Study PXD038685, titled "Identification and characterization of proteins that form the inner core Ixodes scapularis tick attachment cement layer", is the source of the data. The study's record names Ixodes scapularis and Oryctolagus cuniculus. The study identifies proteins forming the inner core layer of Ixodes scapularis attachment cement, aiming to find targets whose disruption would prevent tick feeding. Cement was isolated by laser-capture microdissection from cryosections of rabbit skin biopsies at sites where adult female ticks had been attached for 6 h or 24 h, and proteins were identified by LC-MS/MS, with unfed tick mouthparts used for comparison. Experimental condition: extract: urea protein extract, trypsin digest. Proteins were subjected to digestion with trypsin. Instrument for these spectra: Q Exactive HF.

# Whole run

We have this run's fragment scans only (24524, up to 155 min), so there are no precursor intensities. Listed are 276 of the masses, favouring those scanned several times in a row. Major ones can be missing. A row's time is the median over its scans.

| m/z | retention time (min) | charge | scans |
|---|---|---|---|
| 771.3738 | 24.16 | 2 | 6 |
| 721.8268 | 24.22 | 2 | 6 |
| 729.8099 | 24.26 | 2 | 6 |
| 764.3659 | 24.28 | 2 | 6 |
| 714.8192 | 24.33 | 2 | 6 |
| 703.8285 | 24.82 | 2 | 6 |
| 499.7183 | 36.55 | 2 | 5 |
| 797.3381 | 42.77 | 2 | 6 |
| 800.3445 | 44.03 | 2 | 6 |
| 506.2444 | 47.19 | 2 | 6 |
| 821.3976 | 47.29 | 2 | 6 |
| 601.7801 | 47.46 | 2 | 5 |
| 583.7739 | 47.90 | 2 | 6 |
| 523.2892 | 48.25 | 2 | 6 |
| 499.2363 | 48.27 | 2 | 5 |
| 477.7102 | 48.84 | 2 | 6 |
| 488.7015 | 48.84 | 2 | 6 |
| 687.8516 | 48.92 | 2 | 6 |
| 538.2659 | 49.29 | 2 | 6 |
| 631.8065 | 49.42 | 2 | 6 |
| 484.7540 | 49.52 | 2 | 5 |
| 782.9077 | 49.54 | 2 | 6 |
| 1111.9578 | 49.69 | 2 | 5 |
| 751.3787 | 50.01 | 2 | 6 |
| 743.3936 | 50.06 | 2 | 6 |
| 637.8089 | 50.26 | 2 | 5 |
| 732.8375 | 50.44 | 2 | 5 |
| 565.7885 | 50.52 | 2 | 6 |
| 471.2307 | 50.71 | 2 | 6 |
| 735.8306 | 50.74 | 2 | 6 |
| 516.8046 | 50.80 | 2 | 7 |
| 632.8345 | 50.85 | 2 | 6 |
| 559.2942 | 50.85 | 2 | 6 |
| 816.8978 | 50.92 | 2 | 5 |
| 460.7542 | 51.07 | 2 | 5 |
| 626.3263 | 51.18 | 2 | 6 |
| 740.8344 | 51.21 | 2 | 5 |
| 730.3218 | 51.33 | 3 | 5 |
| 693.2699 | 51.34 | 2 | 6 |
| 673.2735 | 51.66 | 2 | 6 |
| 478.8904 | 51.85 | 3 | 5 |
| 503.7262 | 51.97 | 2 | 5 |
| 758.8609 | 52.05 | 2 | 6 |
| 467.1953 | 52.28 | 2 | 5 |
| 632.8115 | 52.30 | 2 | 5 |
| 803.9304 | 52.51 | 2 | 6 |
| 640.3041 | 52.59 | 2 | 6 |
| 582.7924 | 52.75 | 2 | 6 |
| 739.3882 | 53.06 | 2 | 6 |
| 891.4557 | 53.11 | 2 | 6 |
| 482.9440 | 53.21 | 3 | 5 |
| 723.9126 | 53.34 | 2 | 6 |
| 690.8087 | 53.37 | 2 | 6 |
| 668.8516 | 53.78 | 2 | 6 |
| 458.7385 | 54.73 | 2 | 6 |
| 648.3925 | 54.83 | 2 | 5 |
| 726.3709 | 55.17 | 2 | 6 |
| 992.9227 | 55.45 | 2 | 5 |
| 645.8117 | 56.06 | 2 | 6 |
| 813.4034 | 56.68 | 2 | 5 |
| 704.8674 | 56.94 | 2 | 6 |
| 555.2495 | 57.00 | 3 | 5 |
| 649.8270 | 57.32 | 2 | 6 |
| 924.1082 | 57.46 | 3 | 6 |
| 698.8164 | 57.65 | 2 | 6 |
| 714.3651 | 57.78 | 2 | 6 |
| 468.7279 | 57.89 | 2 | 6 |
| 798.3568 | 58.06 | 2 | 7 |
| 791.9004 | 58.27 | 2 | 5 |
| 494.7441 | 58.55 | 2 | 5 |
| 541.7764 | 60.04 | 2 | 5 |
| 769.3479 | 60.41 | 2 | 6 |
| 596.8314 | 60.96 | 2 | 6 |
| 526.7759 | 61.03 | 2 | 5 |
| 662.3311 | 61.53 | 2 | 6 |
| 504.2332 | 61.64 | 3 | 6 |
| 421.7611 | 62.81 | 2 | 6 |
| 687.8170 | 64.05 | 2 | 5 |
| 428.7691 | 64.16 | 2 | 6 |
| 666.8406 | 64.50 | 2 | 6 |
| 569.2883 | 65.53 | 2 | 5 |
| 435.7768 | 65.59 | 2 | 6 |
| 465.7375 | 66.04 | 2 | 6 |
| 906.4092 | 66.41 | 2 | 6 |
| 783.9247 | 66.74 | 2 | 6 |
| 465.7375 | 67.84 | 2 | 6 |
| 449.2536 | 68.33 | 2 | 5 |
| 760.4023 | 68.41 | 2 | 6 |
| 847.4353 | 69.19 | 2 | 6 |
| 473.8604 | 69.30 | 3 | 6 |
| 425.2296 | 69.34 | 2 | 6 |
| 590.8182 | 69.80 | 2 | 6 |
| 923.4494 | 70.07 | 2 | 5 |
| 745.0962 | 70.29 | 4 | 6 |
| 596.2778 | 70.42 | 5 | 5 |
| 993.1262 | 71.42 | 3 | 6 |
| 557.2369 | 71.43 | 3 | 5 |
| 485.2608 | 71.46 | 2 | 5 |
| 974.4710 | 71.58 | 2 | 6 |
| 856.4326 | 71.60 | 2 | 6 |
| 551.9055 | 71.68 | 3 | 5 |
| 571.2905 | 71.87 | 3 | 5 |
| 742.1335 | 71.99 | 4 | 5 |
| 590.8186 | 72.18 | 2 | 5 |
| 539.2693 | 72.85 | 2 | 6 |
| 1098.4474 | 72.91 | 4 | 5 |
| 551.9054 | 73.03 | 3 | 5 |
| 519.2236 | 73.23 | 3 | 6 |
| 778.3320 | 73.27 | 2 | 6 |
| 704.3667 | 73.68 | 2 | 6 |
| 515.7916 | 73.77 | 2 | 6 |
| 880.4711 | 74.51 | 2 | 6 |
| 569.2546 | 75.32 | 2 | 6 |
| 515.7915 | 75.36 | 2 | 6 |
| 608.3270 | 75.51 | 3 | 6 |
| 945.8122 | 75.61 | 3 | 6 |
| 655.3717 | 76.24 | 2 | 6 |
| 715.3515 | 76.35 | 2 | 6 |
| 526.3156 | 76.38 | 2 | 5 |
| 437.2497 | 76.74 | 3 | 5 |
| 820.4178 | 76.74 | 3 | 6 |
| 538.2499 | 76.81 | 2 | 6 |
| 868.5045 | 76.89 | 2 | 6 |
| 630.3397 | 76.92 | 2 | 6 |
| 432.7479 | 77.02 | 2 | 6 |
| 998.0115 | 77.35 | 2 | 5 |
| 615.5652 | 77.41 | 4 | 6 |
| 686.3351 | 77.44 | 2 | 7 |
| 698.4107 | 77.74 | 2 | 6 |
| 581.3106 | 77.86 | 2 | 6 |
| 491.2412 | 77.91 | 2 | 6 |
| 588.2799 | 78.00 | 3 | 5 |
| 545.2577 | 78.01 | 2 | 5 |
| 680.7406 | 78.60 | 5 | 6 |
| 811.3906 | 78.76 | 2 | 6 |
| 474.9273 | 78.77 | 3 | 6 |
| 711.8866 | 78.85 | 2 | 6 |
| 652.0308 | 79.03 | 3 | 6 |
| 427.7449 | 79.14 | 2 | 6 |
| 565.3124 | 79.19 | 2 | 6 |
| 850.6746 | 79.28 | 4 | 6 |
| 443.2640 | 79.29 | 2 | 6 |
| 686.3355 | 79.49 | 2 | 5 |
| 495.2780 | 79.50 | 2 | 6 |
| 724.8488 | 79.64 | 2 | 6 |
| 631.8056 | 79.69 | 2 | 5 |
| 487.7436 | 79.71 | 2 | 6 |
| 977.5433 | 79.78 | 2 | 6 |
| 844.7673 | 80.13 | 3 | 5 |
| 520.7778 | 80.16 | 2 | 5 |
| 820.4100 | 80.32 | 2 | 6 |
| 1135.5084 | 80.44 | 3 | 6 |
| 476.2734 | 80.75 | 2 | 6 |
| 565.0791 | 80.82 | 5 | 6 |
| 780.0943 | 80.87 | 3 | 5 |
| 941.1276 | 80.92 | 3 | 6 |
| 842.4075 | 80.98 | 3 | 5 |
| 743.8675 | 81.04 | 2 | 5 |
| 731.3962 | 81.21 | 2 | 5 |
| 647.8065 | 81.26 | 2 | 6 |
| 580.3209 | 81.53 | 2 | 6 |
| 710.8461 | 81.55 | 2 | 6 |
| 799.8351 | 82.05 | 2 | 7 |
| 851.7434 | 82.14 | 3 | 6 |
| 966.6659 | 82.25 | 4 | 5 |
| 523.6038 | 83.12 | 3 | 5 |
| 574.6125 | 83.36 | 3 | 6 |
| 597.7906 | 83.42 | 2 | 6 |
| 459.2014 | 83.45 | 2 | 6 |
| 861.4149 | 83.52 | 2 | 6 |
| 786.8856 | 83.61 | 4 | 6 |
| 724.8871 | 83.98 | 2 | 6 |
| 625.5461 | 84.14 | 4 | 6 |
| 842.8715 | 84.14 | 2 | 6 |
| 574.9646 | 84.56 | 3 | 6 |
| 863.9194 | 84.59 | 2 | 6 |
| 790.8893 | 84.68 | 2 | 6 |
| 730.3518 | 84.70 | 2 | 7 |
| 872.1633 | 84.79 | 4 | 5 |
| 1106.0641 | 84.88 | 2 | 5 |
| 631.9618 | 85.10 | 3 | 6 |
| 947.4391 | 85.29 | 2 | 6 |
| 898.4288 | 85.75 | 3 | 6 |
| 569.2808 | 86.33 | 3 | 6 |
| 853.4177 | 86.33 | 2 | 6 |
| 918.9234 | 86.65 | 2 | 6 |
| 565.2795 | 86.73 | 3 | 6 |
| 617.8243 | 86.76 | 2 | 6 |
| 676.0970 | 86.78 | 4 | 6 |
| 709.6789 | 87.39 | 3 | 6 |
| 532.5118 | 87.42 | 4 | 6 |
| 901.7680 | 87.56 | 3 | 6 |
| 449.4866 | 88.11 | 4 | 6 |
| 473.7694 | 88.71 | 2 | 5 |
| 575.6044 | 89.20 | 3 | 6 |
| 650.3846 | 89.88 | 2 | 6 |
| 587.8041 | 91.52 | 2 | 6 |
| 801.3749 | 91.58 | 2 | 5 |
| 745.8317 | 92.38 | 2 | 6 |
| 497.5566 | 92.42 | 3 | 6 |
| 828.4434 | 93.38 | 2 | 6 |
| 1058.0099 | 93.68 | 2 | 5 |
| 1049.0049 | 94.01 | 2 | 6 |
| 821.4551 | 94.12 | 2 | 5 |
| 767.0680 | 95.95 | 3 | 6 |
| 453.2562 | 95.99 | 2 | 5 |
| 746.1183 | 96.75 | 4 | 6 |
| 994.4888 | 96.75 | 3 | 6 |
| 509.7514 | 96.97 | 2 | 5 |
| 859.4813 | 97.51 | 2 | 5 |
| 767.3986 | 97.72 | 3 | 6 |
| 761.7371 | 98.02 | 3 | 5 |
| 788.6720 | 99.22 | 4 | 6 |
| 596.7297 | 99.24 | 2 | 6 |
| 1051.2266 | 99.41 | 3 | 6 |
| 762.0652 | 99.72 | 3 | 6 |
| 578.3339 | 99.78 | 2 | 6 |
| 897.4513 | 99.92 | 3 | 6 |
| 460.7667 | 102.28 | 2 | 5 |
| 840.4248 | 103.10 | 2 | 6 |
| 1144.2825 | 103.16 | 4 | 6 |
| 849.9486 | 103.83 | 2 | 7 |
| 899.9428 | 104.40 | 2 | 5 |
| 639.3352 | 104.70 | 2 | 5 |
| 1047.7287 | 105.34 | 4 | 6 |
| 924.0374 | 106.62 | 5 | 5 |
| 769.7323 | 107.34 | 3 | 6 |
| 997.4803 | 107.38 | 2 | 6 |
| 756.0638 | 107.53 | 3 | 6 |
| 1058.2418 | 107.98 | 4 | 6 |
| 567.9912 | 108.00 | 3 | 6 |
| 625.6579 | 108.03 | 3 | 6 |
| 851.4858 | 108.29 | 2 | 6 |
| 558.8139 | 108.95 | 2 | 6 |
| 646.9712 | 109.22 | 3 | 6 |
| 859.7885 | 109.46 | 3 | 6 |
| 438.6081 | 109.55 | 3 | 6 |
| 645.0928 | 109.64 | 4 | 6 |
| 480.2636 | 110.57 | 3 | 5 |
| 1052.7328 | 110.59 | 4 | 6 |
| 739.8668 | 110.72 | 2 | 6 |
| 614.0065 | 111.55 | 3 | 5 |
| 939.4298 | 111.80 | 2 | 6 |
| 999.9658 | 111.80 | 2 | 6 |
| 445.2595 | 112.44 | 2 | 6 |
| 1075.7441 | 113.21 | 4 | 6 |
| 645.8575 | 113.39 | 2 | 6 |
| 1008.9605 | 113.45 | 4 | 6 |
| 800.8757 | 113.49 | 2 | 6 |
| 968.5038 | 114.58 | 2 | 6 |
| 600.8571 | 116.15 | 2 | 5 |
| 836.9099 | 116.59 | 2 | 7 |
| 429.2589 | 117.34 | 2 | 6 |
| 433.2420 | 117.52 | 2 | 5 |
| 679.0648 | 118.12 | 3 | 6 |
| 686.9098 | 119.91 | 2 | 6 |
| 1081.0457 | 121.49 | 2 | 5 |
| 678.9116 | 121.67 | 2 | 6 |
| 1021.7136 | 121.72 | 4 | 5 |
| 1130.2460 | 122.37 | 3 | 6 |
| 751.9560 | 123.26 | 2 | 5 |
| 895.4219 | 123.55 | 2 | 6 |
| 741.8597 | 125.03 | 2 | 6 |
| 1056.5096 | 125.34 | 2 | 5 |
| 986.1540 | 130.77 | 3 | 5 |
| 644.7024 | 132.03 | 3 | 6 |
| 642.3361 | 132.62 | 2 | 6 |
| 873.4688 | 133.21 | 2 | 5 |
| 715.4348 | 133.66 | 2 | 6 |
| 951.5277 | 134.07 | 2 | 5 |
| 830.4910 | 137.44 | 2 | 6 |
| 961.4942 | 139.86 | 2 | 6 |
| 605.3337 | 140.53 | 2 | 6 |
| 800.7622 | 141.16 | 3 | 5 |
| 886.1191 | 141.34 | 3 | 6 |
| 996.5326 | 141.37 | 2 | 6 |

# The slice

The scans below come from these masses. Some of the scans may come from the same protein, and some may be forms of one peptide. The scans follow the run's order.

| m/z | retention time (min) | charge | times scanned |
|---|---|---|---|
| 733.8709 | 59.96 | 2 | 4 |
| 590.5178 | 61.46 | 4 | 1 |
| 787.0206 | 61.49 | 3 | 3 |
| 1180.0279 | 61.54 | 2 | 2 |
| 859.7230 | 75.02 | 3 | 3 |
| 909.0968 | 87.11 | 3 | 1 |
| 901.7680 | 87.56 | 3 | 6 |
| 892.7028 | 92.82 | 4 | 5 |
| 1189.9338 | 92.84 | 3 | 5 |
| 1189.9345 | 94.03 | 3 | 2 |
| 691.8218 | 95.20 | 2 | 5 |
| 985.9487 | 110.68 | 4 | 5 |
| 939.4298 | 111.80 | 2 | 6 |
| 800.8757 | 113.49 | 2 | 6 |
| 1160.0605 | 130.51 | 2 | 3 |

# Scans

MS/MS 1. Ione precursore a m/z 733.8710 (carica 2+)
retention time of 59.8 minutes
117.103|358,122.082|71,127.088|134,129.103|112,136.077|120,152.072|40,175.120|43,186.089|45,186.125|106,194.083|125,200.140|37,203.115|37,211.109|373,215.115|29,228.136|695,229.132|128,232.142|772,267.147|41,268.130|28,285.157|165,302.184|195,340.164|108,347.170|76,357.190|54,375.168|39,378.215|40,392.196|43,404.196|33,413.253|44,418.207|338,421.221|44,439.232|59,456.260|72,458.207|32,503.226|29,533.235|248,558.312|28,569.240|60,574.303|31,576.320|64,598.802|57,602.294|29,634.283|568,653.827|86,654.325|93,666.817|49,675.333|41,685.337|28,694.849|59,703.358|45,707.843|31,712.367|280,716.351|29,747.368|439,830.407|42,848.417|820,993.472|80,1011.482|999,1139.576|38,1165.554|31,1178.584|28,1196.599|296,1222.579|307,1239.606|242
Peak identities: y1 +R 175.120, y2 +G 232.142, y3 +D 347.170, y4 +A 418.207, y5 +D 533.235, y6 +T 634.283, y7 +L 747.368, y8 +T 848.417, y9 +Y 1011.482, y11 +GK(+43.01) 1239.606, b2 +VQ 228.136, b3 +G 285.157, b4 +K(+43.01) 456.260, y2-NH3 215.115, y8-H2O 830.407, y9-H2O 993.472, y10-NH3 1165.554, y11-NH3 1222.579, y12-H2O^2 675.333, b2-NH3 211.109, b3-H2O 267.147, b3-NH3 268.130, b4-NH3 439.232, b5-NH3 602.294, a2 200.140, int(QG) 186.089, int(GK(+43.01)) 229.132, int(QGK(+43.01)) 357.190, int(GK(+43.01)Y) 392.196, immonium Y 136.077
Top candidate: VQGK(+43.01)YTLTDADGR (confidence 90%)
From: Cuticular protein, putative (IscW_ISCW008454, B7PRE4)

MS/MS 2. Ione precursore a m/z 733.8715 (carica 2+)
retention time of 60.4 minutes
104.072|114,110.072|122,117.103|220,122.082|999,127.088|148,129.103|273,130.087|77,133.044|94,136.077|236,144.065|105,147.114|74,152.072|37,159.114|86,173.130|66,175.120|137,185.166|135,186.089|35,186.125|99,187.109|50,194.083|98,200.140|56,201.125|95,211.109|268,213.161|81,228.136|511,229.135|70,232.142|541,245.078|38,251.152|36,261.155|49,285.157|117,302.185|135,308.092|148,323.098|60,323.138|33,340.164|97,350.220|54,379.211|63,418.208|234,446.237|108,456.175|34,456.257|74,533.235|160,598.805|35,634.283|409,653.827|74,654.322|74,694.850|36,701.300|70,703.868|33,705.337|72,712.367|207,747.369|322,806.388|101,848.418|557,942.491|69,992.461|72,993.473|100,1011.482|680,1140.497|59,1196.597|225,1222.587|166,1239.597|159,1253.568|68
Same precursor as scan 1. Recurring here: that scan's y2, y4, y5, y6, y7, y8, y9 and y11.
Peak identities: y1 +R 175.120, y2 +G 232.142, y4 +AD 418.208, y5 +D 533.235, y6 +T 634.283, y7 +L 747.369, y8 +T 848.418, y9 +Y 1011.482, y11 +GK(+43.01) 1239.597, b2 +VQ 228.136, b3 +G 285.157, b4 +K(+43.01) 456.257, y9-H2O 993.473, y11-NH3 1222.587, b2-NH3 211.109, a2 200.140, int(QG) 186.089, immonium Y 136.077
Top candidate: VQGK(+43.01)YTLTDADGR (confidence 90%)
From: Cuticular protein, putative (IscW_ISCW008454, B7PRE4)

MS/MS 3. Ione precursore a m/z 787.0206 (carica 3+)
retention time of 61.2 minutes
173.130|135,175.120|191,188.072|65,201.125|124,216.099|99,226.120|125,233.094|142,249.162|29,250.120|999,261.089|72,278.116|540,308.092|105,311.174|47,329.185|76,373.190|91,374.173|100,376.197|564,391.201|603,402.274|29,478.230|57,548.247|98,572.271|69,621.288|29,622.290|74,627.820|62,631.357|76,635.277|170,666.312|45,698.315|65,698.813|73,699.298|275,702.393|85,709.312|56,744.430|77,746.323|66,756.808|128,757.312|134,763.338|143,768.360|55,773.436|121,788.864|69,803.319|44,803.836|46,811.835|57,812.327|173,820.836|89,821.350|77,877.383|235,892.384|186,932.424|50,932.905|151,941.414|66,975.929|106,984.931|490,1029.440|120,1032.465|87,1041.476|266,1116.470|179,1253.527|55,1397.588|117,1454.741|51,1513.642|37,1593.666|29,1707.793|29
Peak identities: y1 +R 175.120, y4 +GSG 376.197, y6 +GD 548.247, y7 +S 635.277, y8 +Q 763.338, y9 +E 892.384, y10 +H 1029.440, y11 +S 1116.470, y12 +H 1253.527, y14 +GS 1397.588, y14^2 699.298, y15^2 +D 756.808, y16^2 +Q 820.836, y17^2 +L 877.383, y18^2 +Q 941.414, y19^2 +S 984.931, y20^2 +L 1041.476, b2 +NY 278.116, b3 +L 391.201, b4 +S 478.230, b11^2 622.290, y16-H2O^2 811.835, y16-NH3^2 812.327, y18-NH3^2 932.905, y19-H2O^2 975.929, y20-H2O^2 1032.465, b2-NH3 261.089, b3-H2O 373.190, b3-NH3 374.173, a2 250.120, int(LS-CO) 173.130, int(LS) 201.125, int(SQ) 216.099, int(LSQ-H2O) 311.174, int(LSQ) 329.185, y15^2+i 757.312
Top candidate: NYLSQLQDGSHSHEQSGDGSGR (confidence 99%)
From: Cuticular protein, putative (IscW_ISCW008454, B7PRE4)

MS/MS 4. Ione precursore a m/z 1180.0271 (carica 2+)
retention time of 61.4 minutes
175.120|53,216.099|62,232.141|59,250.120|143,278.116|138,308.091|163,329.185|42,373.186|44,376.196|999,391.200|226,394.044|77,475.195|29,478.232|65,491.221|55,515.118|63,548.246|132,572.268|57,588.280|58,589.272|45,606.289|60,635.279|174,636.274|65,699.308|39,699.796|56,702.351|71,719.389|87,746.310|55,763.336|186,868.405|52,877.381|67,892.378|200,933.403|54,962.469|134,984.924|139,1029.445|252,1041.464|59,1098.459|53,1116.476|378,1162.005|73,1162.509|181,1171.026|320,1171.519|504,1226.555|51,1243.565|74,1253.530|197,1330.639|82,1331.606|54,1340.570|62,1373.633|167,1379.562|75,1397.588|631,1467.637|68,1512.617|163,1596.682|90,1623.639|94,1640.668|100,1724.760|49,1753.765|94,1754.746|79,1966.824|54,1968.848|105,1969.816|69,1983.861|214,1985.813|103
The same neutral mass as scan 3, at another charge and at about the same time. Recurring here: scan 3's y9, y10, y11, y12, y14, y17^2, y19^2 and y20^2.
Peak identities: y1 +R 175.120, y2 +G 232.141, y4 +GS 376.196, y5 +D 491.221, y6 +G 548.246, y7 +S 635.279, y8 +Q 763.336, y9 +E 892.378, y10 +H 1029.445, y11 +S 1116.476, y12 +H 1253.530, y13 +S 1340.570, y14 +G 1397.588, y15 +D 1512.617, y16 +Q 1640.668, y17 +L 1753.765, y17^2 877.381, y19 +SQ 1968.848, y19^2 984.924, y20^2 +L 1041.464, b2 +NY 278.116, b3 +L 391.200, b4 +S 478.232, b5 +Q 606.289, b8 +LQD 962.469, b11 +GSH 1243.565, b14 +SHE 1596.682, b15 +Q 1724.760, b18 +SGD 1983.861, y8-NH3 746.310, y11-H2O 1098.459, y14-H2O 1379.562, y16-NH3 1623.639, b3-H2O 373.186, b5-H2O 588.280, b5-NH3 589.272, b6-NH3 702.351, b11-NH3 1226.555, b18-NH3 1966.824, a2 250.120, parent-H2O^2 1171.026, parent-NH3^2 1171.519, int(SQ) 216.099, int(LSQ) 329.185
Top candidate: NYLSQLQDGSHSHEQSGDGSGR (confidence 99%)
From: Cuticular protein, putative (IscW_ISCW008454, B7PRE4)

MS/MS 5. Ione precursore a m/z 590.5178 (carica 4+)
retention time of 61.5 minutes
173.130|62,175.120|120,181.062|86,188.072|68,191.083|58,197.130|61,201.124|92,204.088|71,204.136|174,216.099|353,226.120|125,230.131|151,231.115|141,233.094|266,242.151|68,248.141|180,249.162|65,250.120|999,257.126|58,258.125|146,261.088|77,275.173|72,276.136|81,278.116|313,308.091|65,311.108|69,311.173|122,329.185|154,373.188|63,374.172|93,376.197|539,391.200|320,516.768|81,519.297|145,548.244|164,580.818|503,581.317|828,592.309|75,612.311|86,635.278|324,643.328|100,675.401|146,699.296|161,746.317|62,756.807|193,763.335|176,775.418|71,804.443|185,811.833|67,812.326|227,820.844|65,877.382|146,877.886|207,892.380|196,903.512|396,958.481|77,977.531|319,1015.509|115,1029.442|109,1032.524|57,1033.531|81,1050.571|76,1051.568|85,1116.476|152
The same neutral mass as scan 3, at another charge and at about the same time. Shared peaks include that scan's y8, y9, y10, y11, y14^2, y15^2, y16^2 and y17^2.
Peak identities: y1 +R 175.120, y4 +GSG 376.197, y6 +GD 548.244, y7 +S 635.278, y8 +Q 763.335, y9 +E 892.380, y10 +H 1029.442, y11 +S 1116.476, y14^2 +GSH 699.296, y15^2 +D 756.807, y16^2 +Q 820.844, y17^2 +L 877.382, b2 +NY 278.116, b3 +L 391.200, y8-NH3 746.317, y16-H2O^2 811.833, y16-NH3^2 812.326, b2-NH3 261.088, b3-H2O 373.188, b3-NH3 374.172, a2 250.120, int(LS-CO) 173.130, int(LS) 201.124, int(SQ) 216.099, int(QL) 242.151, int(LSQ-H2O) 311.173, int(LSQ) 329.185, y17^2+i 877.886
Top candidate: NYLSQLQDGSHSHEQSGDGSGR (confidence 99%)
From: Cuticular protein, putative (IscW_ISCW008454, B7PRE4)

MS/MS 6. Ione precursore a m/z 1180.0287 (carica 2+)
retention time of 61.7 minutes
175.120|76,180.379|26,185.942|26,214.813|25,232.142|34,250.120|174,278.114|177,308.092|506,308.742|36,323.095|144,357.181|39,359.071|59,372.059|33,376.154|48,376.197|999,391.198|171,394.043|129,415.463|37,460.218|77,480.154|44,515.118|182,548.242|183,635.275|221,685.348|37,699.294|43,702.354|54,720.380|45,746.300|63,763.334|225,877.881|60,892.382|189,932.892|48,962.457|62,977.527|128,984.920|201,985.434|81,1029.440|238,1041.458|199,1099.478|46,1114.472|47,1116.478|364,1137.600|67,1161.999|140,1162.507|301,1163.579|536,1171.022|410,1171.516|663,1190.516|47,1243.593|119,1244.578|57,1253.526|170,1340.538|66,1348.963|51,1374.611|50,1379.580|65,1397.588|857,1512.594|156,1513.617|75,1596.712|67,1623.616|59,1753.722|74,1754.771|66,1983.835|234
The same neutral mass as scan 5, at another charge and at about the same time. Shared peaks include that scan's y4, y6, y7, y8, y9, y10, y11 and y14^2.
Peak identities: y1 +R 175.120, y2 +G 232.142, y4 +GS 376.197, y6 +GD 548.242, y7 +S 635.275, y8 +Q 763.334, y9 +E 892.382, y10 +H 1029.440, y11 +S 1116.478, y12 +H 1253.526, y13 +S 1340.538, y14 +G 1397.588, y14^2 699.294, y15 +D 1512.594, y17 +LQ 1753.722, y19^2 +SQ 984.920, y20^2 +L 1041.458, b2 +NY 278.114, b3 +L 391.198, b8 962.457, b11 +GSH 1243.593, b14 +SHE 1596.712, b18 1983.835, y8-NH3 746.300, y14-H2O 1379.580, y16-NH3 1623.616, y18-NH3^2 932.892, y21-NH3^2 1114.472, b4-H2O 460.218, b6-NH3 702.354, a2 250.120, parent-H2O^2 1171.022, parent-NH3^2 1171.516, int(LQD) 357.181
Top candidate: NYLSQLQDGSHSHEQSGDGSGR (confidence 99%)
From: Cuticular protein, putative (IscW_ISCW008454, B7PRE4)

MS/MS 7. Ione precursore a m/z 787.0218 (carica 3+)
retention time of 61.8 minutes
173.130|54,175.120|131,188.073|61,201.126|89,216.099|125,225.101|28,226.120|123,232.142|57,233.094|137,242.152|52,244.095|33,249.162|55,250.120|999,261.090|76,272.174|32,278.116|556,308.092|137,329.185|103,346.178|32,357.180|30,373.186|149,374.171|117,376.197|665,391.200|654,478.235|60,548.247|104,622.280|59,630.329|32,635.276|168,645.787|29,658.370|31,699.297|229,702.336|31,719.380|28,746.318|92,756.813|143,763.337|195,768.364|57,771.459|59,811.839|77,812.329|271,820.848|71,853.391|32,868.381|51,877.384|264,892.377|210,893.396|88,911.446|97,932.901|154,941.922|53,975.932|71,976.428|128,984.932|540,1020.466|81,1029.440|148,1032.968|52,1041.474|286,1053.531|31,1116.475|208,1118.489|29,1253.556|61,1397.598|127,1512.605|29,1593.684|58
Same neutral mass as scan 6, at another charge and at about the same time. The peaks in common include that scan's y9, y10, y11, y14, y14^2, y15, y19^2 and y20^2.
Peak identities: y1 +R 175.120, y2 +G 232.142, y4 +GS 376.197, y6 +GD 548.247, y7 +S 635.276, y8 +Q 763.337, y9 +E 892.377, y10 +H 1029.440, y11 +S 1116.475, y14 +GSH 1397.598, y14^2 699.297, y15 +D 1512.605, y15^2 756.813, y16^2 +Q 820.848, y17^2 +L 877.384, y19^2 +SQ 984.932, y20^2 +L 1041.474, b2 +NY 278.116, b3 +L 391.200, b4 +S 478.235, b6 +QL 719.380, y8-NH3 746.318, y16-H2O^2 811.839, y16-NH3^2 812.329, y17-H2O^2 868.381, y18-NH3^2 932.901, y19-H2O^2 975.932, y19-NH3^2 976.428, y20-NH3^2 1032.968, b2-NH3 261.090, b3-H2O 373.186, b3-NH3 374.171, a2 250.120, int(LS-CO) 173.130, int(LS) 201.126, int(SQ) 216.099, int(SH) 225.101, int(QL) 242.152, int(QD) 244.095, int(LSQ) 329.185, int(LQD) 357.180
Top candidate: NYLSQLQDGSHSHEQSGDGSGR (confidence 99%)
From: Cuticular protein, putative (IscW_ISCW008454, B7PRE4)

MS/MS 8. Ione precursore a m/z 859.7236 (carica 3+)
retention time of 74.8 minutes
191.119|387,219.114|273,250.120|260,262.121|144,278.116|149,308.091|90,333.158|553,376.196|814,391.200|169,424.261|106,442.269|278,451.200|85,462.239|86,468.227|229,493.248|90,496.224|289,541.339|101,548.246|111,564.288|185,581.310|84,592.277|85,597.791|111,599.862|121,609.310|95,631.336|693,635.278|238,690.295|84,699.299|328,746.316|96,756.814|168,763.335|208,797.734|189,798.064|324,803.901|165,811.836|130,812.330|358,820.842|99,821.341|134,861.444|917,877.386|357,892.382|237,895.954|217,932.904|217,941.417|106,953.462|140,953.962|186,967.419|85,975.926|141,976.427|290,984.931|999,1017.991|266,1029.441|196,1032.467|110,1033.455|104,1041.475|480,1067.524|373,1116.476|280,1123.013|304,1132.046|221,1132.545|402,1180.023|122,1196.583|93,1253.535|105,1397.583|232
Relative to scan 7, the neutral mass is about 218.11 Da heavier. Recurring here: scan 7's y11, y14, y14^2, y15^2, y16^2, y17^2, y19^2 and y20^2. Moved by the same mass: that scan's b2 to 496.224 (b4 here), b3 to 609.310 (b5 here).
Peak identities: y4 376.196, y6 +GD 548.246, y7 +S 635.278, y8 +Q 763.335, y9 +E 892.382, y10 +H 1029.441, y11 +S 1116.476, y12 +H 1253.535, y14 +GS 1397.583, y14^2 699.299, y15^2 +D 756.814, y16^2 +Q 820.842, y17^2 +L 877.386, y18^2 +Q 941.417, y19^2 +S 984.931, y20^2 +L 1041.475, y21^2 +Y 1123.013, y22^2 +N 1180.023, b2 +AF 219.114, b3 +N 333.158, b4 +Y 496.224, b5 +L 609.310, y8-NH3 746.316, y14-H2O^2 690.295, y16-H2O^2 811.836, y16-NH3^2 812.330, y18-NH3^2 932.904, y19-H2O^2 975.926, y19-NH3^2 976.427, y20-H2O^2 1032.467, b5-NH3 592.277, a2 191.119, a4 468.227, a5 581.310, int(NY-CO) 250.120, int(FN) 262.121, int(NY) 278.116, int(NYL) 391.200, int(LSQL) 442.269, y16^2+i 821.341
Top candidate: AFNYLSQLQDGSHSHEQSGDGSGR (confidence 99%)
From: Cuticular protein, putative (IscW_ISCW008454, B7PRE4)

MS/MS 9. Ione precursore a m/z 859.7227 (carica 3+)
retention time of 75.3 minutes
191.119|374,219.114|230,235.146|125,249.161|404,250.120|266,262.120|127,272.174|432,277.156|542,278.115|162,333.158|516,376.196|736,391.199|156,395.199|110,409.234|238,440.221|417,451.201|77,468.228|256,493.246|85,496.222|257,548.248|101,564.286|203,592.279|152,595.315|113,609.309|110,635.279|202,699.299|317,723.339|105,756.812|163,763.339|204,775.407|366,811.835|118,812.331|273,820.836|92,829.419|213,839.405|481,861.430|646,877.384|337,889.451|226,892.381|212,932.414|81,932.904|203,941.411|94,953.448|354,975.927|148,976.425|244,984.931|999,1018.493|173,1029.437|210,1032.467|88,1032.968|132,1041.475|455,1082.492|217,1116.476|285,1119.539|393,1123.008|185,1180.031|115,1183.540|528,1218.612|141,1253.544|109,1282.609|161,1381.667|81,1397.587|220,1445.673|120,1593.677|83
Same precursor as scan 8. The peaks in common include scan 8's y15^2, y16^2, y17^2, y18^2, y19^2, y20^2, y21^2 and y22^2.
Peak identities: y4 376.196, y6 +GD 548.248, y7 +S 635.279, y8 +Q 763.339, y9 +E 892.381, y10 +H 1029.437, y11 +S 1116.476, y12 +H 1253.544, y14 +GS 1397.587, y14^2 699.299, y15^2 +D 756.812, y16^2 +Q 820.836, y17^2 +L 877.384, y18^2 +Q 941.411, y19^2 +S 984.931, y20^2 +L 1041.475, y21^2 +Y 1123.008, y22^2 +N 1180.031, b2 +AF 219.114, b3 +N 333.158, b4 +Y 496.222, b5 +L 609.309, y16-H2O^2 811.835, y16-NH3^2 812.331, y18-H2O^2 932.414, y18-NH3^2 932.904, y19-H2O^2 975.927, y19-NH3^2 976.425, y20-H2O^2 1032.467, y20-NH3^2 1032.968, b5-NH3 592.279, a2 191.119, a4 468.228, int(YL-CO) 249.161, int(NY-CO) 250.120, int(FN) 262.120, int(YL) 277.156, int(NY) 278.115, int(NYL) 391.199
Top candidate: AFNYLSQLQDGSHSHEQSGDGSGR (confidence 99%)
From: Cuticular protein, putative (IscW_ISCW008454, B7PRE4)

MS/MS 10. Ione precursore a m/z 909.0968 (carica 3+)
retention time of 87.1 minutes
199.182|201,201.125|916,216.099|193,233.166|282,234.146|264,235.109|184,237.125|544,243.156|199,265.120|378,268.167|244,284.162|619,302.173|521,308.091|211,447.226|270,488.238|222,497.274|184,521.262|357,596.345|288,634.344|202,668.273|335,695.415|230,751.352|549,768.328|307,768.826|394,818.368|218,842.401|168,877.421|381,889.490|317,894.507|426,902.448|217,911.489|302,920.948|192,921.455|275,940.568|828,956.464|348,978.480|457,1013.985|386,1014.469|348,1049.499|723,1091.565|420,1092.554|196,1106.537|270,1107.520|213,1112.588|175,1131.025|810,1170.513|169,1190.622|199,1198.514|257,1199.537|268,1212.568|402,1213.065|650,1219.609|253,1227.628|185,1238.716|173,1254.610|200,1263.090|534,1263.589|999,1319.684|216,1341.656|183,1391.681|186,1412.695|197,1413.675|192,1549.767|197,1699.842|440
Peak identities: no ion series assigned
Top candidate: none found

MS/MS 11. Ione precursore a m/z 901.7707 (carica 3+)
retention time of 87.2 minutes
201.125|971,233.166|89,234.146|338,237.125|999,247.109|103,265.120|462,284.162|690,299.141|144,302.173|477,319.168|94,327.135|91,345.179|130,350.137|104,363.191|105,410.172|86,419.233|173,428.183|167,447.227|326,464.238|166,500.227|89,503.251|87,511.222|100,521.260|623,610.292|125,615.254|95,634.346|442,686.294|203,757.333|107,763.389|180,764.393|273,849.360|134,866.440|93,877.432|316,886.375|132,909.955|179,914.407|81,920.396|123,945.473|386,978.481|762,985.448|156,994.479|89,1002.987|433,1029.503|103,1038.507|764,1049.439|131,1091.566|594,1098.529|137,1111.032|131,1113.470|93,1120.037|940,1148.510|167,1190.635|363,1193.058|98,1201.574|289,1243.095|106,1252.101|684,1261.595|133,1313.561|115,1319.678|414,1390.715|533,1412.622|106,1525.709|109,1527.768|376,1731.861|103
Peak identities: y2 +SK 234.146, y3 +E 363.191, y4 +T 464.238, y5 +G 521.260, y6 +L 634.346, y7 +E 763.389, y8 +N 877.432, y9 +T 978.481, y10 +I 1091.566, y11 +V 1190.635, y12 +E 1319.678, y13 +A 1390.715, y14 +H 1527.768, y14^2 764.393, y16 +GF 1731.861, y16^2 866.440, y17^2 +S 909.955, y18^2 +A 945.473, y19^2 +D 1002.987, y20^2 +A 1038.507, y21^2 +Y 1120.037, y22^2 +Y 1201.574, y23^2 +T 1252.101, b2 +TV 201.125, b3 +T 302.173, b14^2 757.333, y3-H2O 345.179, y5-H2O 503.251, y19-NH3^2 994.479, y20-H2O^2 1029.503, y21-H2O^2 1111.032, y22-NH3^2 1193.058, y23-H2O^2 1243.095, b3-H2O 284.162, b4-H2O 447.227, b5-H2O 610.292, int(TY-CO) 237.125, int(TY-H2O) 247.109, int(TY) 265.120, int(YY-CO) 299.141, int(YY) 327.135, int(YAD) 350.137, int(TYY-H2O) 410.172, int(TYY) 428.183
Top candidate: TVTYYADASGFHAEVITNELGTESK (confidence 99%)
From: Cuticular protein, putative (IscW_ISCW008454, B7PRE4)

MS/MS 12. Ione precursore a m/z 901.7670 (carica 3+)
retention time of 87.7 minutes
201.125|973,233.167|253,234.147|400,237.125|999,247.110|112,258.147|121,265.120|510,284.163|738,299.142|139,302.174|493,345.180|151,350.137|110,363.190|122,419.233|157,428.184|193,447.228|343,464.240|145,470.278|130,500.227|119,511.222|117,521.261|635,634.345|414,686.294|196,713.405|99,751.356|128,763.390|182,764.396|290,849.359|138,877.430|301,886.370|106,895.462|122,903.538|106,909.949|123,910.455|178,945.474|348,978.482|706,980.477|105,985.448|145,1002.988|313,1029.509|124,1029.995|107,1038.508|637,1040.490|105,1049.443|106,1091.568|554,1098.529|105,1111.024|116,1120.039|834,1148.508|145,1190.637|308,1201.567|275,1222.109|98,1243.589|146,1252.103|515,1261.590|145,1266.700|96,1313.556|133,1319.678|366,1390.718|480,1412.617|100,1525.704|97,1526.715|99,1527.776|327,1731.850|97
The same precursor as scan 11. Shared peaks include scan 11's y14^2, y17^2, y18^2, y19^2, y20^2, y21^2, y22^2 and y23^2.
Peak identities: y2 +SK 234.147, y3 +E 363.190, y4 +T 464.240, y5 +G 521.261, y6 +L 634.345, y7 +E 763.390, y8 +N 877.430, y9 +T 978.482, y10 +I 1091.568, y11 +V 1190.637, y12 +E 1319.678, y13 +A 1390.718, y14 +H 1527.776, y14^2 764.396, y17^2 +SGF 909.949, y18^2 +A 945.474, y19^2 +D 1002.988, y20^2 +A 1038.508, y21^2 +Y 1120.039, y22^2 +Y 1201.567, y23^2 +T 1252.103, b2 +TV 201.125, b3 +T 302.174, y3-H2O 345.180, y20-H2O^2 1029.509, y20-NH3^2 1029.995, y21-H2O^2 1111.024, y23-NH3^2 1243.589, b3-H2O 284.163, b4-H2O 447.228, int(TY-CO) 237.125, int(TY-H2O) 247.110, int(TY) 265.120, int(YAD) 350.137, int(TYY) 428.184, y17^2+i 910.455
Top candidate: TVTYYADASGFHAEVITNELGTESK (confidence 99%)
From: Cuticular protein, putative (IscW_ISCW008454, B7PRE4)

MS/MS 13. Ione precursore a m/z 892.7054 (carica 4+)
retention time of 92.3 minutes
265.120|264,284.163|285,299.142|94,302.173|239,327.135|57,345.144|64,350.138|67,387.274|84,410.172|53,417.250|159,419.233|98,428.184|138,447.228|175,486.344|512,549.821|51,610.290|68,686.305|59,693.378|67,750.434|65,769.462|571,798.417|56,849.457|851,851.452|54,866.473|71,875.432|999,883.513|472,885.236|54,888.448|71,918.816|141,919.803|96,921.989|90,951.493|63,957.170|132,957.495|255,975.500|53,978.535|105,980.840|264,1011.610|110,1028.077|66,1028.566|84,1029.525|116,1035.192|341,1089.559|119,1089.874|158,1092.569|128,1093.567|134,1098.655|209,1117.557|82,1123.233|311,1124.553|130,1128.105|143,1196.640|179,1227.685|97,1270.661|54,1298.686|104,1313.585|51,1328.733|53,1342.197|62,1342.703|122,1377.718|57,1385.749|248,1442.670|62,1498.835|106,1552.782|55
Against scan 11, the neutral mass is about 864.50 Da heavier. Shared peaks include that scan's b3. Moved by the same mass, divided by the ion's charge: scan 11's y3 to 1227.685 (y11 here), y4 to 1328.733 (y12 here), y5 to 1385.749 (y13 here), y6 to 1498.835 (y14 here), y14^2 to 1196.640 (y22^2 here).
Peak identities: y3 +VIR 387.274, y4 +V 486.344, y7 +PAD 769.462, y8 +N 883.513, y9 +K 1011.610, y10^2 +S 549.821, y11 +E 1227.685, y12 +T 1328.733, y13 +G 1385.749, y13^2 693.378, y14 +L 1498.835, y17^2 +TNE 921.989, y18^2 +I 978.535, y19^2 +V 1028.077, y21^2 +AE 1128.105, y22^2 +H 1196.640, y24^2 +GF 1298.686, y25^2 +S 1342.197, y26^2 +A 1377.718, y26^3 918.816, y27^3 +D 957.170, y28^3 +A 980.840, y29^3 +Y 1035.192, y30^3 +Y 1089.559, y31^3 +T 1123.233, b3 +TVT 302.173, b12 1313.585, y8-NH3 866.473, b3-H2O 284.163, b4-H2O 447.228, b5-H2O 610.290, parent-NH3^4 888.448, int(TY) 265.120, int(YY-CO) 299.142, int(YY) 327.135, int(TNE) 345.144, int(YAD) 350.138, int(TYY-H2O) 410.172, int(TYY) 428.184, y25^2+i 1342.703
Top candidate: TVTYYADASGFHAEVITNELGTESKNPADVVIR (confidence 99%)
From: Cuticular protein, putative (IscW_ISCW008454, B7PRE4)

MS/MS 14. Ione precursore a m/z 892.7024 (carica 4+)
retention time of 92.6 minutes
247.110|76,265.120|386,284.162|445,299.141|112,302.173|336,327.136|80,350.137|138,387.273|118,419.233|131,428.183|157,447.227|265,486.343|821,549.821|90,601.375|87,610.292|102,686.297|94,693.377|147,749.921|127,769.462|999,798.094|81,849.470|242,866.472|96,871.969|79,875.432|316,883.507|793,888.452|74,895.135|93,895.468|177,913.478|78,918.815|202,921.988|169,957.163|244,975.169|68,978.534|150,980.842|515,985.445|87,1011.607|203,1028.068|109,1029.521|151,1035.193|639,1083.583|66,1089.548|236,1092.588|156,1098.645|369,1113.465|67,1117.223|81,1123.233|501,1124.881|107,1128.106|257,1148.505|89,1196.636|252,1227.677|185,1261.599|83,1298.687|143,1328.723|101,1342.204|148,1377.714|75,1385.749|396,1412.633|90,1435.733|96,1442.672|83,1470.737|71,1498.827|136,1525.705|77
Same precursor as scan 13 and at about the same time. The peaks in common include that scan's y25^2, y26^2, y26^3, y27^3, y28^3, y29^3, y30^3 and y31^3.
Peak identities: y3 +VIR 387.273, y4 +V 486.343, y5 +D 601.375, y7 +PA 769.462, y8 +N 883.507, y9 +K 1011.607, y10 +S 1098.645, y10^2 549.821, y11 +E 1227.677, y12 +T 1328.723, y13 +G 1385.749, y13^2 693.377, y14 +L 1498.827, y14^2 749.921, y17^2 +TNE 921.988, y18^2 +I 978.534, y19^2 +V 1028.068, y20^2 +E 1092.588, y21^2 +A 1128.106, y22^2 +H 1196.636, y22^3 798.094, y24^2 +GF 1298.687, y25^2 +S 1342.204, y25^3 895.135, y26^2 +A 1377.714, y26^3 918.815, y27^3 +D 957.163, y28^2 +A 1470.737, y28^3 980.842, y29^3 +Y 1035.193, y30^3 +Y 1089.548, y31^3 +T 1123.233, b3 +TVT 302.173, y8-NH3 866.472, y17-NH3^2 913.478, y20-H2O^2 1083.583, b3-H2O 284.162, b4-H2O 447.227, b5-H2O 610.292, parent-NH3^4 888.452, int(TY-H2O) 247.110, int(TY) 265.120, int(YY-CO) 299.141, int(YY) 327.136, int(YAD) 350.137, int(TYY) 428.183, y25^3+i 895.468
Top candidate: TVTYYADASGFHAEVITNELGTESKNPADVVIR (confidence 99%)
From: Cuticular protein, putative (IscW_ISCW008454, B7PRE4)

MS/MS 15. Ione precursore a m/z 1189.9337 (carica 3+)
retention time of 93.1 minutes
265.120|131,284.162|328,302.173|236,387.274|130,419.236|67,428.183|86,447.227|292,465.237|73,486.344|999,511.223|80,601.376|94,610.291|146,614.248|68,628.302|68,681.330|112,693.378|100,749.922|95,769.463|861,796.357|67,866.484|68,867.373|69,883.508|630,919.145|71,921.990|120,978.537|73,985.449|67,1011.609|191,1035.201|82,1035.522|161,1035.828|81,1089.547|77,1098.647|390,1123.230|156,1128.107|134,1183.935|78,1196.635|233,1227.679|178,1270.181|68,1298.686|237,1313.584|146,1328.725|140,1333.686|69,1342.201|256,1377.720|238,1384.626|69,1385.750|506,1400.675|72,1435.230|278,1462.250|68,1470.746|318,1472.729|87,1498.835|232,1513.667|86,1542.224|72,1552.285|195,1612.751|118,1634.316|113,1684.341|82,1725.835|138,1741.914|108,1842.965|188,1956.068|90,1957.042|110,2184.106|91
Same neutral mass as scan 14, in a different charge state. Shared peaks include that scan's y21^2, y22^2, y24^2, y25^2, y26^2, y28^2, y30^3 and y31^3.
Peak identities: y3 +VIR 387.274, y4 +V 486.344, y5 +D 601.376, y7 +PA 769.463, y8 +N 883.508, y9 +K 1011.609, y10 +S 1098.647, y11 +E 1227.679, y12 +T 1328.725, y13 +G 1385.750, y13^2 693.378, y14 +L 1498.835, y14^2 749.922, y16 +NE 1741.914, y17 +T 1842.965, y17^2 921.990, y18 +I 1956.068, y18^2 978.537, y21^2 +AEV 1128.107, y22^2 +H 1196.635, y23^2 +F 1270.181, y24^2 +G 1298.686, y25^2 +S 1342.201, y26^2 +A 1377.720, y27^2 +D 1435.230, y28^2 +A 1470.746, y29^2 +Y 1552.285, y30^3 +Y 1089.547, y31^2 +T 1684.341, y31^3 1123.230, b3 +TVT 302.173, b4 +Y 465.237, b5 +Y 628.302, b12 1313.584, b13 +A 1384.626, b14 +E 1513.667, b15 +V 1612.751, b16 +I 1725.835, y8-NH3 866.484, y25-NH3^2 1333.686, y28-NH3^2 1462.250, b3-H2O 284.162, b4-H2O 447.227, b5-H2O 610.291, b6-H2O 681.330, b7-H2O 796.357, parent-H2O^3 1183.935, int(TY) 265.120, int(TYY) 428.183
Top candidate: TVTYYADASGFHAEVITNELGTESKNPADVVIR (confidence 99%)
From: Cuticular protein, putative (IscW_ISCW008454, B7PRE4)

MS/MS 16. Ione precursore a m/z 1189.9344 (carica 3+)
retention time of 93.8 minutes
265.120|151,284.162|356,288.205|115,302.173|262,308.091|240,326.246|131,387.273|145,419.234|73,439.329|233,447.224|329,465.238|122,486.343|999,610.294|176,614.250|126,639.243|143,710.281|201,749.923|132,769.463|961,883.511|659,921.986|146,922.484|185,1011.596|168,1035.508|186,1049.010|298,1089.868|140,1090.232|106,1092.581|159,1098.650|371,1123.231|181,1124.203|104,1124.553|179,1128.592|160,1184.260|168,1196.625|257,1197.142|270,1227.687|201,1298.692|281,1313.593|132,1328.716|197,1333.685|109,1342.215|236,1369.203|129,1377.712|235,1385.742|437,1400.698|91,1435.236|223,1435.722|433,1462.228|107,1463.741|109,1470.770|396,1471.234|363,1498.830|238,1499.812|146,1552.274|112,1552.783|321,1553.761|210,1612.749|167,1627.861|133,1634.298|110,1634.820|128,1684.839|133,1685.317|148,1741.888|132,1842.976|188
Same neutral mass as scan 14, in a different charge state. Recurring here: that scan's y14^2, y17^2, y20^2, y22^2, y24^2, y25^2, y26^2 and y31^3.
Peak identities: y2 +IR 288.205, y3 +V 387.273, y4 +V 486.343, y7 +PAD 769.463, y8 +N 883.511, y9 +K 1011.596, y10 +S 1098.650, y11 +E 1227.687, y12 +T 1328.716, y13 +G 1385.742, y14 +L 1498.830, y14^2 749.923, y15 +E 1627.861, y16 +N 1741.888, y17 +T 1842.976, y17^2 921.986, y20^2 +EVI 1092.581, y22^2 +HA 1196.625, y24^2 +GF 1298.692, y25^2 +S 1342.215, y26^2 +A 1377.712, y27^2 +D 1435.236, y28^2 +A 1470.770, y29^2 +Y 1552.274, y31^3 +TY 1123.231, b3 +TVT 302.173, b4 +Y 465.238, b12 1313.593, b15 +AEV 1612.749, y25-NH3^2 1333.685, y26-NH3^2 1369.203, y28-NH3^2 1462.228, b3-H2O 284.162, b4-H2O 447.224, b5-H2O 610.294, parent-NH3^3 1184.260, int(TY) 265.120, y17^2+i 922.484, y29^2+i 1552.783
Top candidate: TVTYYADASGFHAEVITNELGTESKNPADVVIR (confidence 99%)
From: Cuticular protein, putative (IscW_ISCW008454, B7PRE4)

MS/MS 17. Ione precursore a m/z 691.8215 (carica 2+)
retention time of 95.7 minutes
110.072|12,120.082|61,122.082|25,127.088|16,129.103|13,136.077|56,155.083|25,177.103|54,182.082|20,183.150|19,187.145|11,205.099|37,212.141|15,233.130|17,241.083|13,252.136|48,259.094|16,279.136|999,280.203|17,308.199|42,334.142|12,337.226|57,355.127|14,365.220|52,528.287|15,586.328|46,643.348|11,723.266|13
Peak identities: y1 +Y 182.082, y2 +P 279.136, y5 +PPI 586.328, y6 +G 643.348, b2 +GF 205.099, b3 +E 334.142, b6-NH3 723.266, a2 177.103, int(GP-CO) 127.088, int(GP) 155.083, int(EE-H2O) 241.083, int(GPP) 252.136, int(EE) 259.094, int(PPI) 308.199, int(GPPI) 365.220, immonium F 120.082, immonium Y 136.077
Top candidate: GFEENYGPPIPY (confidence 99%)
From: Cuticular protein, putative (IscW_ISCW008454, B7PRE4)

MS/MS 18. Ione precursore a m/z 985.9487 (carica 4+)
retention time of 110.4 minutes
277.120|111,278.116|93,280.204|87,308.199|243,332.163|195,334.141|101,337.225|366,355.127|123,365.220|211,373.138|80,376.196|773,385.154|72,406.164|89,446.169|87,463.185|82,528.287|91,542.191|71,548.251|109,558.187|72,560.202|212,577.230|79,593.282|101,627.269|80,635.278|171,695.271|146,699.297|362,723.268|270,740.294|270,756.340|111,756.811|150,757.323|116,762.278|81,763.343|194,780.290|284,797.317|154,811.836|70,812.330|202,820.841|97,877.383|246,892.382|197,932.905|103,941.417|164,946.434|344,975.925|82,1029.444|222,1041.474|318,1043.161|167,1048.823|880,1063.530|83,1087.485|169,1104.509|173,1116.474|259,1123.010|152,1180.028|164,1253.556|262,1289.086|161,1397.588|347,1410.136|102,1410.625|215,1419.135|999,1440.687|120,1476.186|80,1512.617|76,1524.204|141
Relative to scan 8, this peptide measures about 1363.62 Da heavier. The peaks in common include that scan's y14^2, y15^2, y16^2, y17^2, y18^2, y20^2, y21^2 and y22^2.
Peak identities: y4 376.196, y6 +GD 548.251, y7 +S 635.278, y8 +Q 763.343, y9 +E 892.382, y10 +H 1029.444, y11 +S 1116.474, y12^2 +H 627.269, y14 +GS 1397.588, y14^2 699.297, y15 +D 1512.617, y15^2 756.811, y16^2 +Q 820.841, y17^2 +L 877.383, y18^2 +Q 941.417, y20^2 +LS 1041.474, y21^2 +Y 1123.010, y22^2 +N 1180.028, y23^2 +F 1253.556, y24^2 +A 1289.086, y26^2 +PY 1419.135, y26^3 946.434, y28^2 +PI 1524.204, y29^3 +P 1048.823, b3 +GFE 334.141, b4 +E 463.185, b5 +N 577.230, b6 +Y 740.294, b7 +G 797.317, b10 +PPI 1104.509, y16-H2O^2 811.836, y16-NH3^2 812.330, y18-NH3^2 932.905, y19-H2O^2 975.925, y26-H2O^2 1410.136, y26-NH3^2 1410.625, b5-NH3 560.202, b6-NH3 723.268, b7-NH3 780.290, b10-NH3 1087.485, int(FE) 277.120, int(NY) 278.116, int(PPI) 308.199, int(PYA) 332.163, int(EEN-H2O) 355.127, int(GPPI) 365.220, int(EEN) 373.138, int(FEE) 406.164, int(PYAFNY) 756.340
Top candidate: GFEENYGPPIPYAFNYLSQLQDGSHSHEQSGDGSGR (confidence 99%)
From: Cuticular protein, putative (IscW_ISCW008454, B7PRE4)

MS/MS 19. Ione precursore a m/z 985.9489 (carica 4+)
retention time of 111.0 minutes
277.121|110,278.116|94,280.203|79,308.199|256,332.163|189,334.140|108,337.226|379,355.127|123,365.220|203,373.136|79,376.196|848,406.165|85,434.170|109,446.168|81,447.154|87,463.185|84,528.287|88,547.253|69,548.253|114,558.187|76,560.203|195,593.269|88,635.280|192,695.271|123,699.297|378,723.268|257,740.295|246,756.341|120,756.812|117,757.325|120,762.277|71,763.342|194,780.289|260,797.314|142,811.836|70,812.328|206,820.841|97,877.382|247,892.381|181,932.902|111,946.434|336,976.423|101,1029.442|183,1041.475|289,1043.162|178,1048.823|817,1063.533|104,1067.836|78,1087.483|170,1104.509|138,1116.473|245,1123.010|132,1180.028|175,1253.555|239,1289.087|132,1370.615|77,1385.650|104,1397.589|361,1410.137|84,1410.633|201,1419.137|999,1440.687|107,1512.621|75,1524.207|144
Same precursor as scan 18. Recurring here: that scan's y21^2, y22^2, y23^2, y24^2, y26^2, y26^3, y28^2 and y29^3.
Peak identities: y4 376.196, y7 +SGD 635.280, y8 +Q 763.342, y9 +E 892.381, y10 +H 1029.442, y11 +S 1116.473, y14 +GSH 1397.589, y14^2 699.297, y15 +D 1512.621, y15^2 756.812, y16^2 +Q 820.841, y17^2 +L 877.382, y20^2 +LSQ 1041.475, y21^2 +Y 1123.010, y22^2 +N 1180.028, y23^2 +F 1253.555, y24^2 +A 1289.087, y25^2 +Y 1370.615, y26^2 +P 1419.137, y26^3 946.434, y28^2 +PI 1524.207, y29^3 +P 1048.823, y30^3 +G 1067.836, b3 +GFE 334.140, b4 +E 463.185, b6 +NY 740.295, b7 +G 797.314, b10 +PPI 1104.509, y16-H2O^2 811.836, y16-NH3^2 812.328, y18-NH3^2 932.902, y19-NH3^2 976.423, y26-H2O^2 1410.137, y26-NH3^2 1410.633, b5-NH3 560.203, b6-NH3 723.268, b7-NH3 780.289, b10-NH3 1087.483, int(FE) 277.121, int(NY) 278.116, int(PPI) 308.199, int(PYA) 332.163, int(EEN-H2O) 355.127, int(GPPI) 365.220, int(EEN) 373.136, int(FEE) 406.165, int(PYAFNY) 756.341
Top candidate: GFEENYGPPIPYAFNYLSQLQDGSHSHEQSGDGSGR (confidence 99%)
From: Cuticular protein, putative (IscW_ISCW008454, B7PRE4)

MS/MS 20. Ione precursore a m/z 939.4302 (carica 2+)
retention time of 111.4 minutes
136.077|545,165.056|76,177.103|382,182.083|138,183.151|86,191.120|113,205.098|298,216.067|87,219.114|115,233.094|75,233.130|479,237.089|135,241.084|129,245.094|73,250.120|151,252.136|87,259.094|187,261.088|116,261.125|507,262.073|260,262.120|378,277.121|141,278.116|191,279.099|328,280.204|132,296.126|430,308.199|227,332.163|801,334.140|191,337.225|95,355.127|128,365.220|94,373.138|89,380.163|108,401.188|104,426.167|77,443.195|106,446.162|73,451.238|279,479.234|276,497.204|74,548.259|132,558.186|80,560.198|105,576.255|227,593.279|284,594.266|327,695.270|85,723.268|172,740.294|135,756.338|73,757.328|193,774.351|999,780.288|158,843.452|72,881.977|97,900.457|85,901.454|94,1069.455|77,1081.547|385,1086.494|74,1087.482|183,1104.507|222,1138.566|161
Against scan 17, this peptide measures about 495.22 Da heavier. The peaks in common include scan 17's b2, b3 and y1. Moved by the same mass: scan 17's y2 to 774.351 (y6 here), y5 to 1081.547 (y9 here), y6 to 1138.566 (y10 here).
Peak identities: y1 +Y 182.083, y2 +N 296.126, y3 +F 443.195, y6 +PYA 774.351, y9 +PPI 1081.547, y10 +G 1138.566, b2 +GF 205.098, b3 +E 334.140, b6 +ENY 740.294, b10 1104.507, y2-H2O 278.116, y2-NH3 279.099, y3-NH3 426.167, y4-NH3 497.204, y6-NH3 757.328, b5-NH3 560.198, b6-NH3 723.268, b7-NH3 780.288, b10-H2O 1086.494, b10-NH3 1087.482, a2 177.103, int(AF-CO) 191.120, int(AF) 219.114, int(PY-CO) 233.130, int(EE-H2O) 241.084, int(GPP) 252.136, int(EE) 259.094, int(PY) 261.125, int(FN) 262.120, int(FE) 277.121, int(PPI) 308.199, int(PYA) 332.163, int(EEN-H2O) 355.127, int(GPPI) 365.220, int(EEN) 373.138, int(PYAF) 479.234, int(PYAFN) 593.279, immonium Y 136.077
Top candidate: GFEENYGPPIPYAFNY (confidence 99%)
From: Cuticular protein, putative (IscW_ISCW008454, B7PRE4)

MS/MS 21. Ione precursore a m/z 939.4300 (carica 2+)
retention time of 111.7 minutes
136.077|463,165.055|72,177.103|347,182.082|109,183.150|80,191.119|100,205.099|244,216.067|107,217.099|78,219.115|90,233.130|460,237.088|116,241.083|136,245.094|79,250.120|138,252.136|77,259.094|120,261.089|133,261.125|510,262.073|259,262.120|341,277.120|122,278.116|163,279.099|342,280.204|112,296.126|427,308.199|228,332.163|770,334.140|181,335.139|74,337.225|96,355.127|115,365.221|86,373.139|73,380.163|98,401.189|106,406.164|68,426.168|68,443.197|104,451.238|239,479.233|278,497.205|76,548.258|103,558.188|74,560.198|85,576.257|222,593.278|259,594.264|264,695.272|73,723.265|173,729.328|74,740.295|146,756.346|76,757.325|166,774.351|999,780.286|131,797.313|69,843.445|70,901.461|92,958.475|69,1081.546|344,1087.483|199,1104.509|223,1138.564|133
The same precursor as scan 20 and at about the same time. Recurring here: that scan's b6, b10, y1, y2, y3, y6, y9 and y10.
Peak identities: y1 +Y 182.082, y2 +N 296.126, y3 +F 443.197, y6 +PYA 774.351, y9 +PPI 1081.546, y10 +G 1138.564, b2 +GF 205.099, b3 +E 334.140, b6 +ENY 740.295, b7 +G 797.313, b10 +PPI 1104.509, y2-H2O 278.116, y2-NH3 279.099, y3-NH3 426.168, y4-NH3 497.205, y6-NH3 757.325, b5-NH3 560.198, b6-NH3 723.265, b7-NH3 780.286, b10-NH3 1087.483, a2 177.103, int(AF-CO) 191.119, int(AF) 219.115, int(PY-CO) 233.130, int(EE-H2O) 241.083, int(GPP) 252.136, int(EE) 259.094, int(PY) 261.125, int(FN) 262.120, int(FE) 277.120, int(PPI) 308.199, int(PYA) 332.163, int(NYG) 335.139, int(EEN-H2O) 355.127, int(GPPI) 365.221, int(EEN) 373.139, int(FEE) 406.164, int(PYAF) 479.233, int(PYAFN) 593.278, immonium Y 136.077
Top candidate: GFEENYGPPIPYAFNY (confidence 99%)
From: Cuticular protein, putative (IscW_ISCW008454, B7PRE4)

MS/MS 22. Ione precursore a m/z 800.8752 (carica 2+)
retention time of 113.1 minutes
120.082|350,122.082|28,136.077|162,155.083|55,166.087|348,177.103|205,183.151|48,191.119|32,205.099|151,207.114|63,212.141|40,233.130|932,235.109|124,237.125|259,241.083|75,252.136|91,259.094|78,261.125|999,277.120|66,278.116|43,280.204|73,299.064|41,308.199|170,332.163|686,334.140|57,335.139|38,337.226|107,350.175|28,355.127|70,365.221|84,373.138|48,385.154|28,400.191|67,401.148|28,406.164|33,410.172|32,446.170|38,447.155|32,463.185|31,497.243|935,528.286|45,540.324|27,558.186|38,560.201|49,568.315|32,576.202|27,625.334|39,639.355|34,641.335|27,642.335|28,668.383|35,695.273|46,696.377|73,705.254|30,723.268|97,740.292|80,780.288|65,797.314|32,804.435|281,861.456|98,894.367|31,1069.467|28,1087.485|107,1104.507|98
Compared with scan 17, the neutral mass is about 218.11 Da heavier. The peaks in common include scan 17's b2 and b3. Shifted by that mass: scan 17's y1 to 400.191 (y3 here), y2 to 497.243 (y4 here), y5 to 804.435 (y7 here), y6 to 861.456 (y8 here).
Peak identities: y1 +F 166.087, y2 +A 237.125, y3 +Y 400.191, y4 +P 497.243, y7 +PPI 804.435, y8 +G 861.456, b2 +GF 205.099, b3 +E 334.140, b4 +E 463.185, b6 +NY 740.292, b7 +G 797.314, b8 +P 894.367, b10 +PI 1104.507, b5-NH3 560.201, b6-NH3 723.268, b7-NH3 780.288, b10-NH3 1087.485, a2 177.103, int(GP) 155.083, int(YA-CO) 207.114, int(PY-CO) 233.130, int(YA) 235.109, int(EE-H2O) 241.083, int(GPP) 252.136, int(EE) 259.094, int(PY) 261.125, int(FE) 277.120, int(NY) 278.116, int(PPI) 308.199, int(PYA) 332.163, int(NYG) 335.139, int(EEN-H2O) 355.127, int(GPPI) 365.221, int(EEN) 373.138, int(FEE) 406.164, int(PPIPY) 568.315, int(PPIPYA) 639.355, immonium F 120.082, immonium Y 136.077
Top candidate: GFEENYGPPIPYAF (confidence 99%)
From: Cuticular protein, putative (IscW_ISCW008454, B7PRE4)

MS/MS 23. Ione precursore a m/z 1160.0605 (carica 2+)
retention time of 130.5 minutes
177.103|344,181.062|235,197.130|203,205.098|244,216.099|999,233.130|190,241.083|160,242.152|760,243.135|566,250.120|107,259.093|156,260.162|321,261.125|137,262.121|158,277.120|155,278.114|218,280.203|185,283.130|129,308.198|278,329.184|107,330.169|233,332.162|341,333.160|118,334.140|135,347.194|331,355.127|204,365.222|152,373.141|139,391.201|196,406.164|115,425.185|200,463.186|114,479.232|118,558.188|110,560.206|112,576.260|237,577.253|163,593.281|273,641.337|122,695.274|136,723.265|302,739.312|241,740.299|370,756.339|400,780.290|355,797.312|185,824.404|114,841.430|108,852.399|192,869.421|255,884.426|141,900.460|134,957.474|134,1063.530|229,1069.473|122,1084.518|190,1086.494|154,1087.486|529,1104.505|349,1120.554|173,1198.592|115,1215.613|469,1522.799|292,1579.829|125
Relative to scan 20, this peptide measures about 441.26 Da heavier. Recurring here: scan 20's b2, b3, b6 and b10. Moved by the same mass: that scan's y6 to 1215.613 (y10 here), y9 to 1522.799 (y13 here), y10 to 1579.829 (y14 here).
Peak identities: y2 +QL 260.162, y3 +S 347.194, y10 1215.613, y13 +PPI 1522.799, y14 +G 1579.829, b2 +GF 205.098, b3 +E 334.140, b4 +E 463.186, b6 +NY 740.299, b7 +G 797.312, b10 +PPI 1104.505, y2-H2O 242.152, y2-NH3 243.135, y3-H2O 329.184, y3-NH3 330.169, y10-NH3 1198.592, b5-NH3 560.206, b6-NH3 723.265, b7-NH3 780.290, b10-H2O 1086.494, b10-NH3 1087.486, a2 177.103, int(PPI) 308.198, int(PYA) 332.162, int(AFN) 333.160, int(GPPI) 365.222, int(NYL) 391.201, int(FEE) 406.164, int(FNY) 425.185, int(PYAF) 479.232, int(PYAFNY) 756.339
Top candidate: GFEENYGPPIPYAFNYLSQL (confidence 90%)
From: Cuticular protein, putative (IscW_ISCW008454, B7PRE4)

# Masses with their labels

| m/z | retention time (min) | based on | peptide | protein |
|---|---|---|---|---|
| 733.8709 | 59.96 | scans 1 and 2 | VQGK(+43.01)YTLTDADGR | Cuticular protein, putative (B7PRE4) |
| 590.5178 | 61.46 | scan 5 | NYLSQLQDGSHSHEQSGDGSGR | Cuticular protein, putative (B7PRE4) |
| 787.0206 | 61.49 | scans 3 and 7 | NYLSQLQDGSHSHEQSGDGSGR | Cuticular protein, putative (B7PRE4) |
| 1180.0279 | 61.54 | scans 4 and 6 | NYLSQLQDGSHSHEQSGDGSGR | Cuticular protein, putative (B7PRE4) |
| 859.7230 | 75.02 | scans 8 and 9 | AFNYLSQLQDGSHSHEQSGDGSGR | Cuticular protein, putative (B7PRE4) |
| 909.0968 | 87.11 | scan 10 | no label | - |
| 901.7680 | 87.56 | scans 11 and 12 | TVTYYADASGFHAEVITNELGTESK | Cuticular protein, putative (B7PRE4) |
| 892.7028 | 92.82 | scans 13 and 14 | TVTYYADASGFHAEVITNELGTESKNPADVVIR | Cuticular protein, putative (B7PRE4) |
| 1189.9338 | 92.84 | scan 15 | TVTYYADASGFHAEVITNELGTESKNPADVVIR | Cuticular protein, putative (B7PRE4) |
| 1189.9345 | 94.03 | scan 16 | TVTYYADASGFHAEVITNELGTESKNPADVVIR | Cuticular protein, putative (B7PRE4) |
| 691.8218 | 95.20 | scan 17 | GFEENYGPPIPY | Cuticular protein, putative (B7PRE4) |
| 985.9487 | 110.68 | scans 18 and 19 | GFEENYGPPIPYAFNYLSQLQDGSHSHEQSGDGSGR | Cuticular protein, putative (B7PRE4) |
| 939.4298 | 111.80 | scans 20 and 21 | GFEENYGPPIPYAFNY | Cuticular protein, putative (B7PRE4) |
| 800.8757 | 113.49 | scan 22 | GFEENYGPPIPYAF | Cuticular protein, putative (B7PRE4) |
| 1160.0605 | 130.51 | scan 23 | GFEENYGPPIPYAFNYLSQL | Cuticular protein, putative (B7PRE4) |

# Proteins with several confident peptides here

- Scans 1, 2, 3, 4, 5, 6, 7, 8, 9, 11, 12, 13, 14, 15, 16, 17, 18, 19, 20, 21, 22 and 23: 10 peptides of Cuticular protein, putative (IscW_ISCW008454, B7PRE4). These scans cover residues 19-67 and 70-102 of its 122 residues.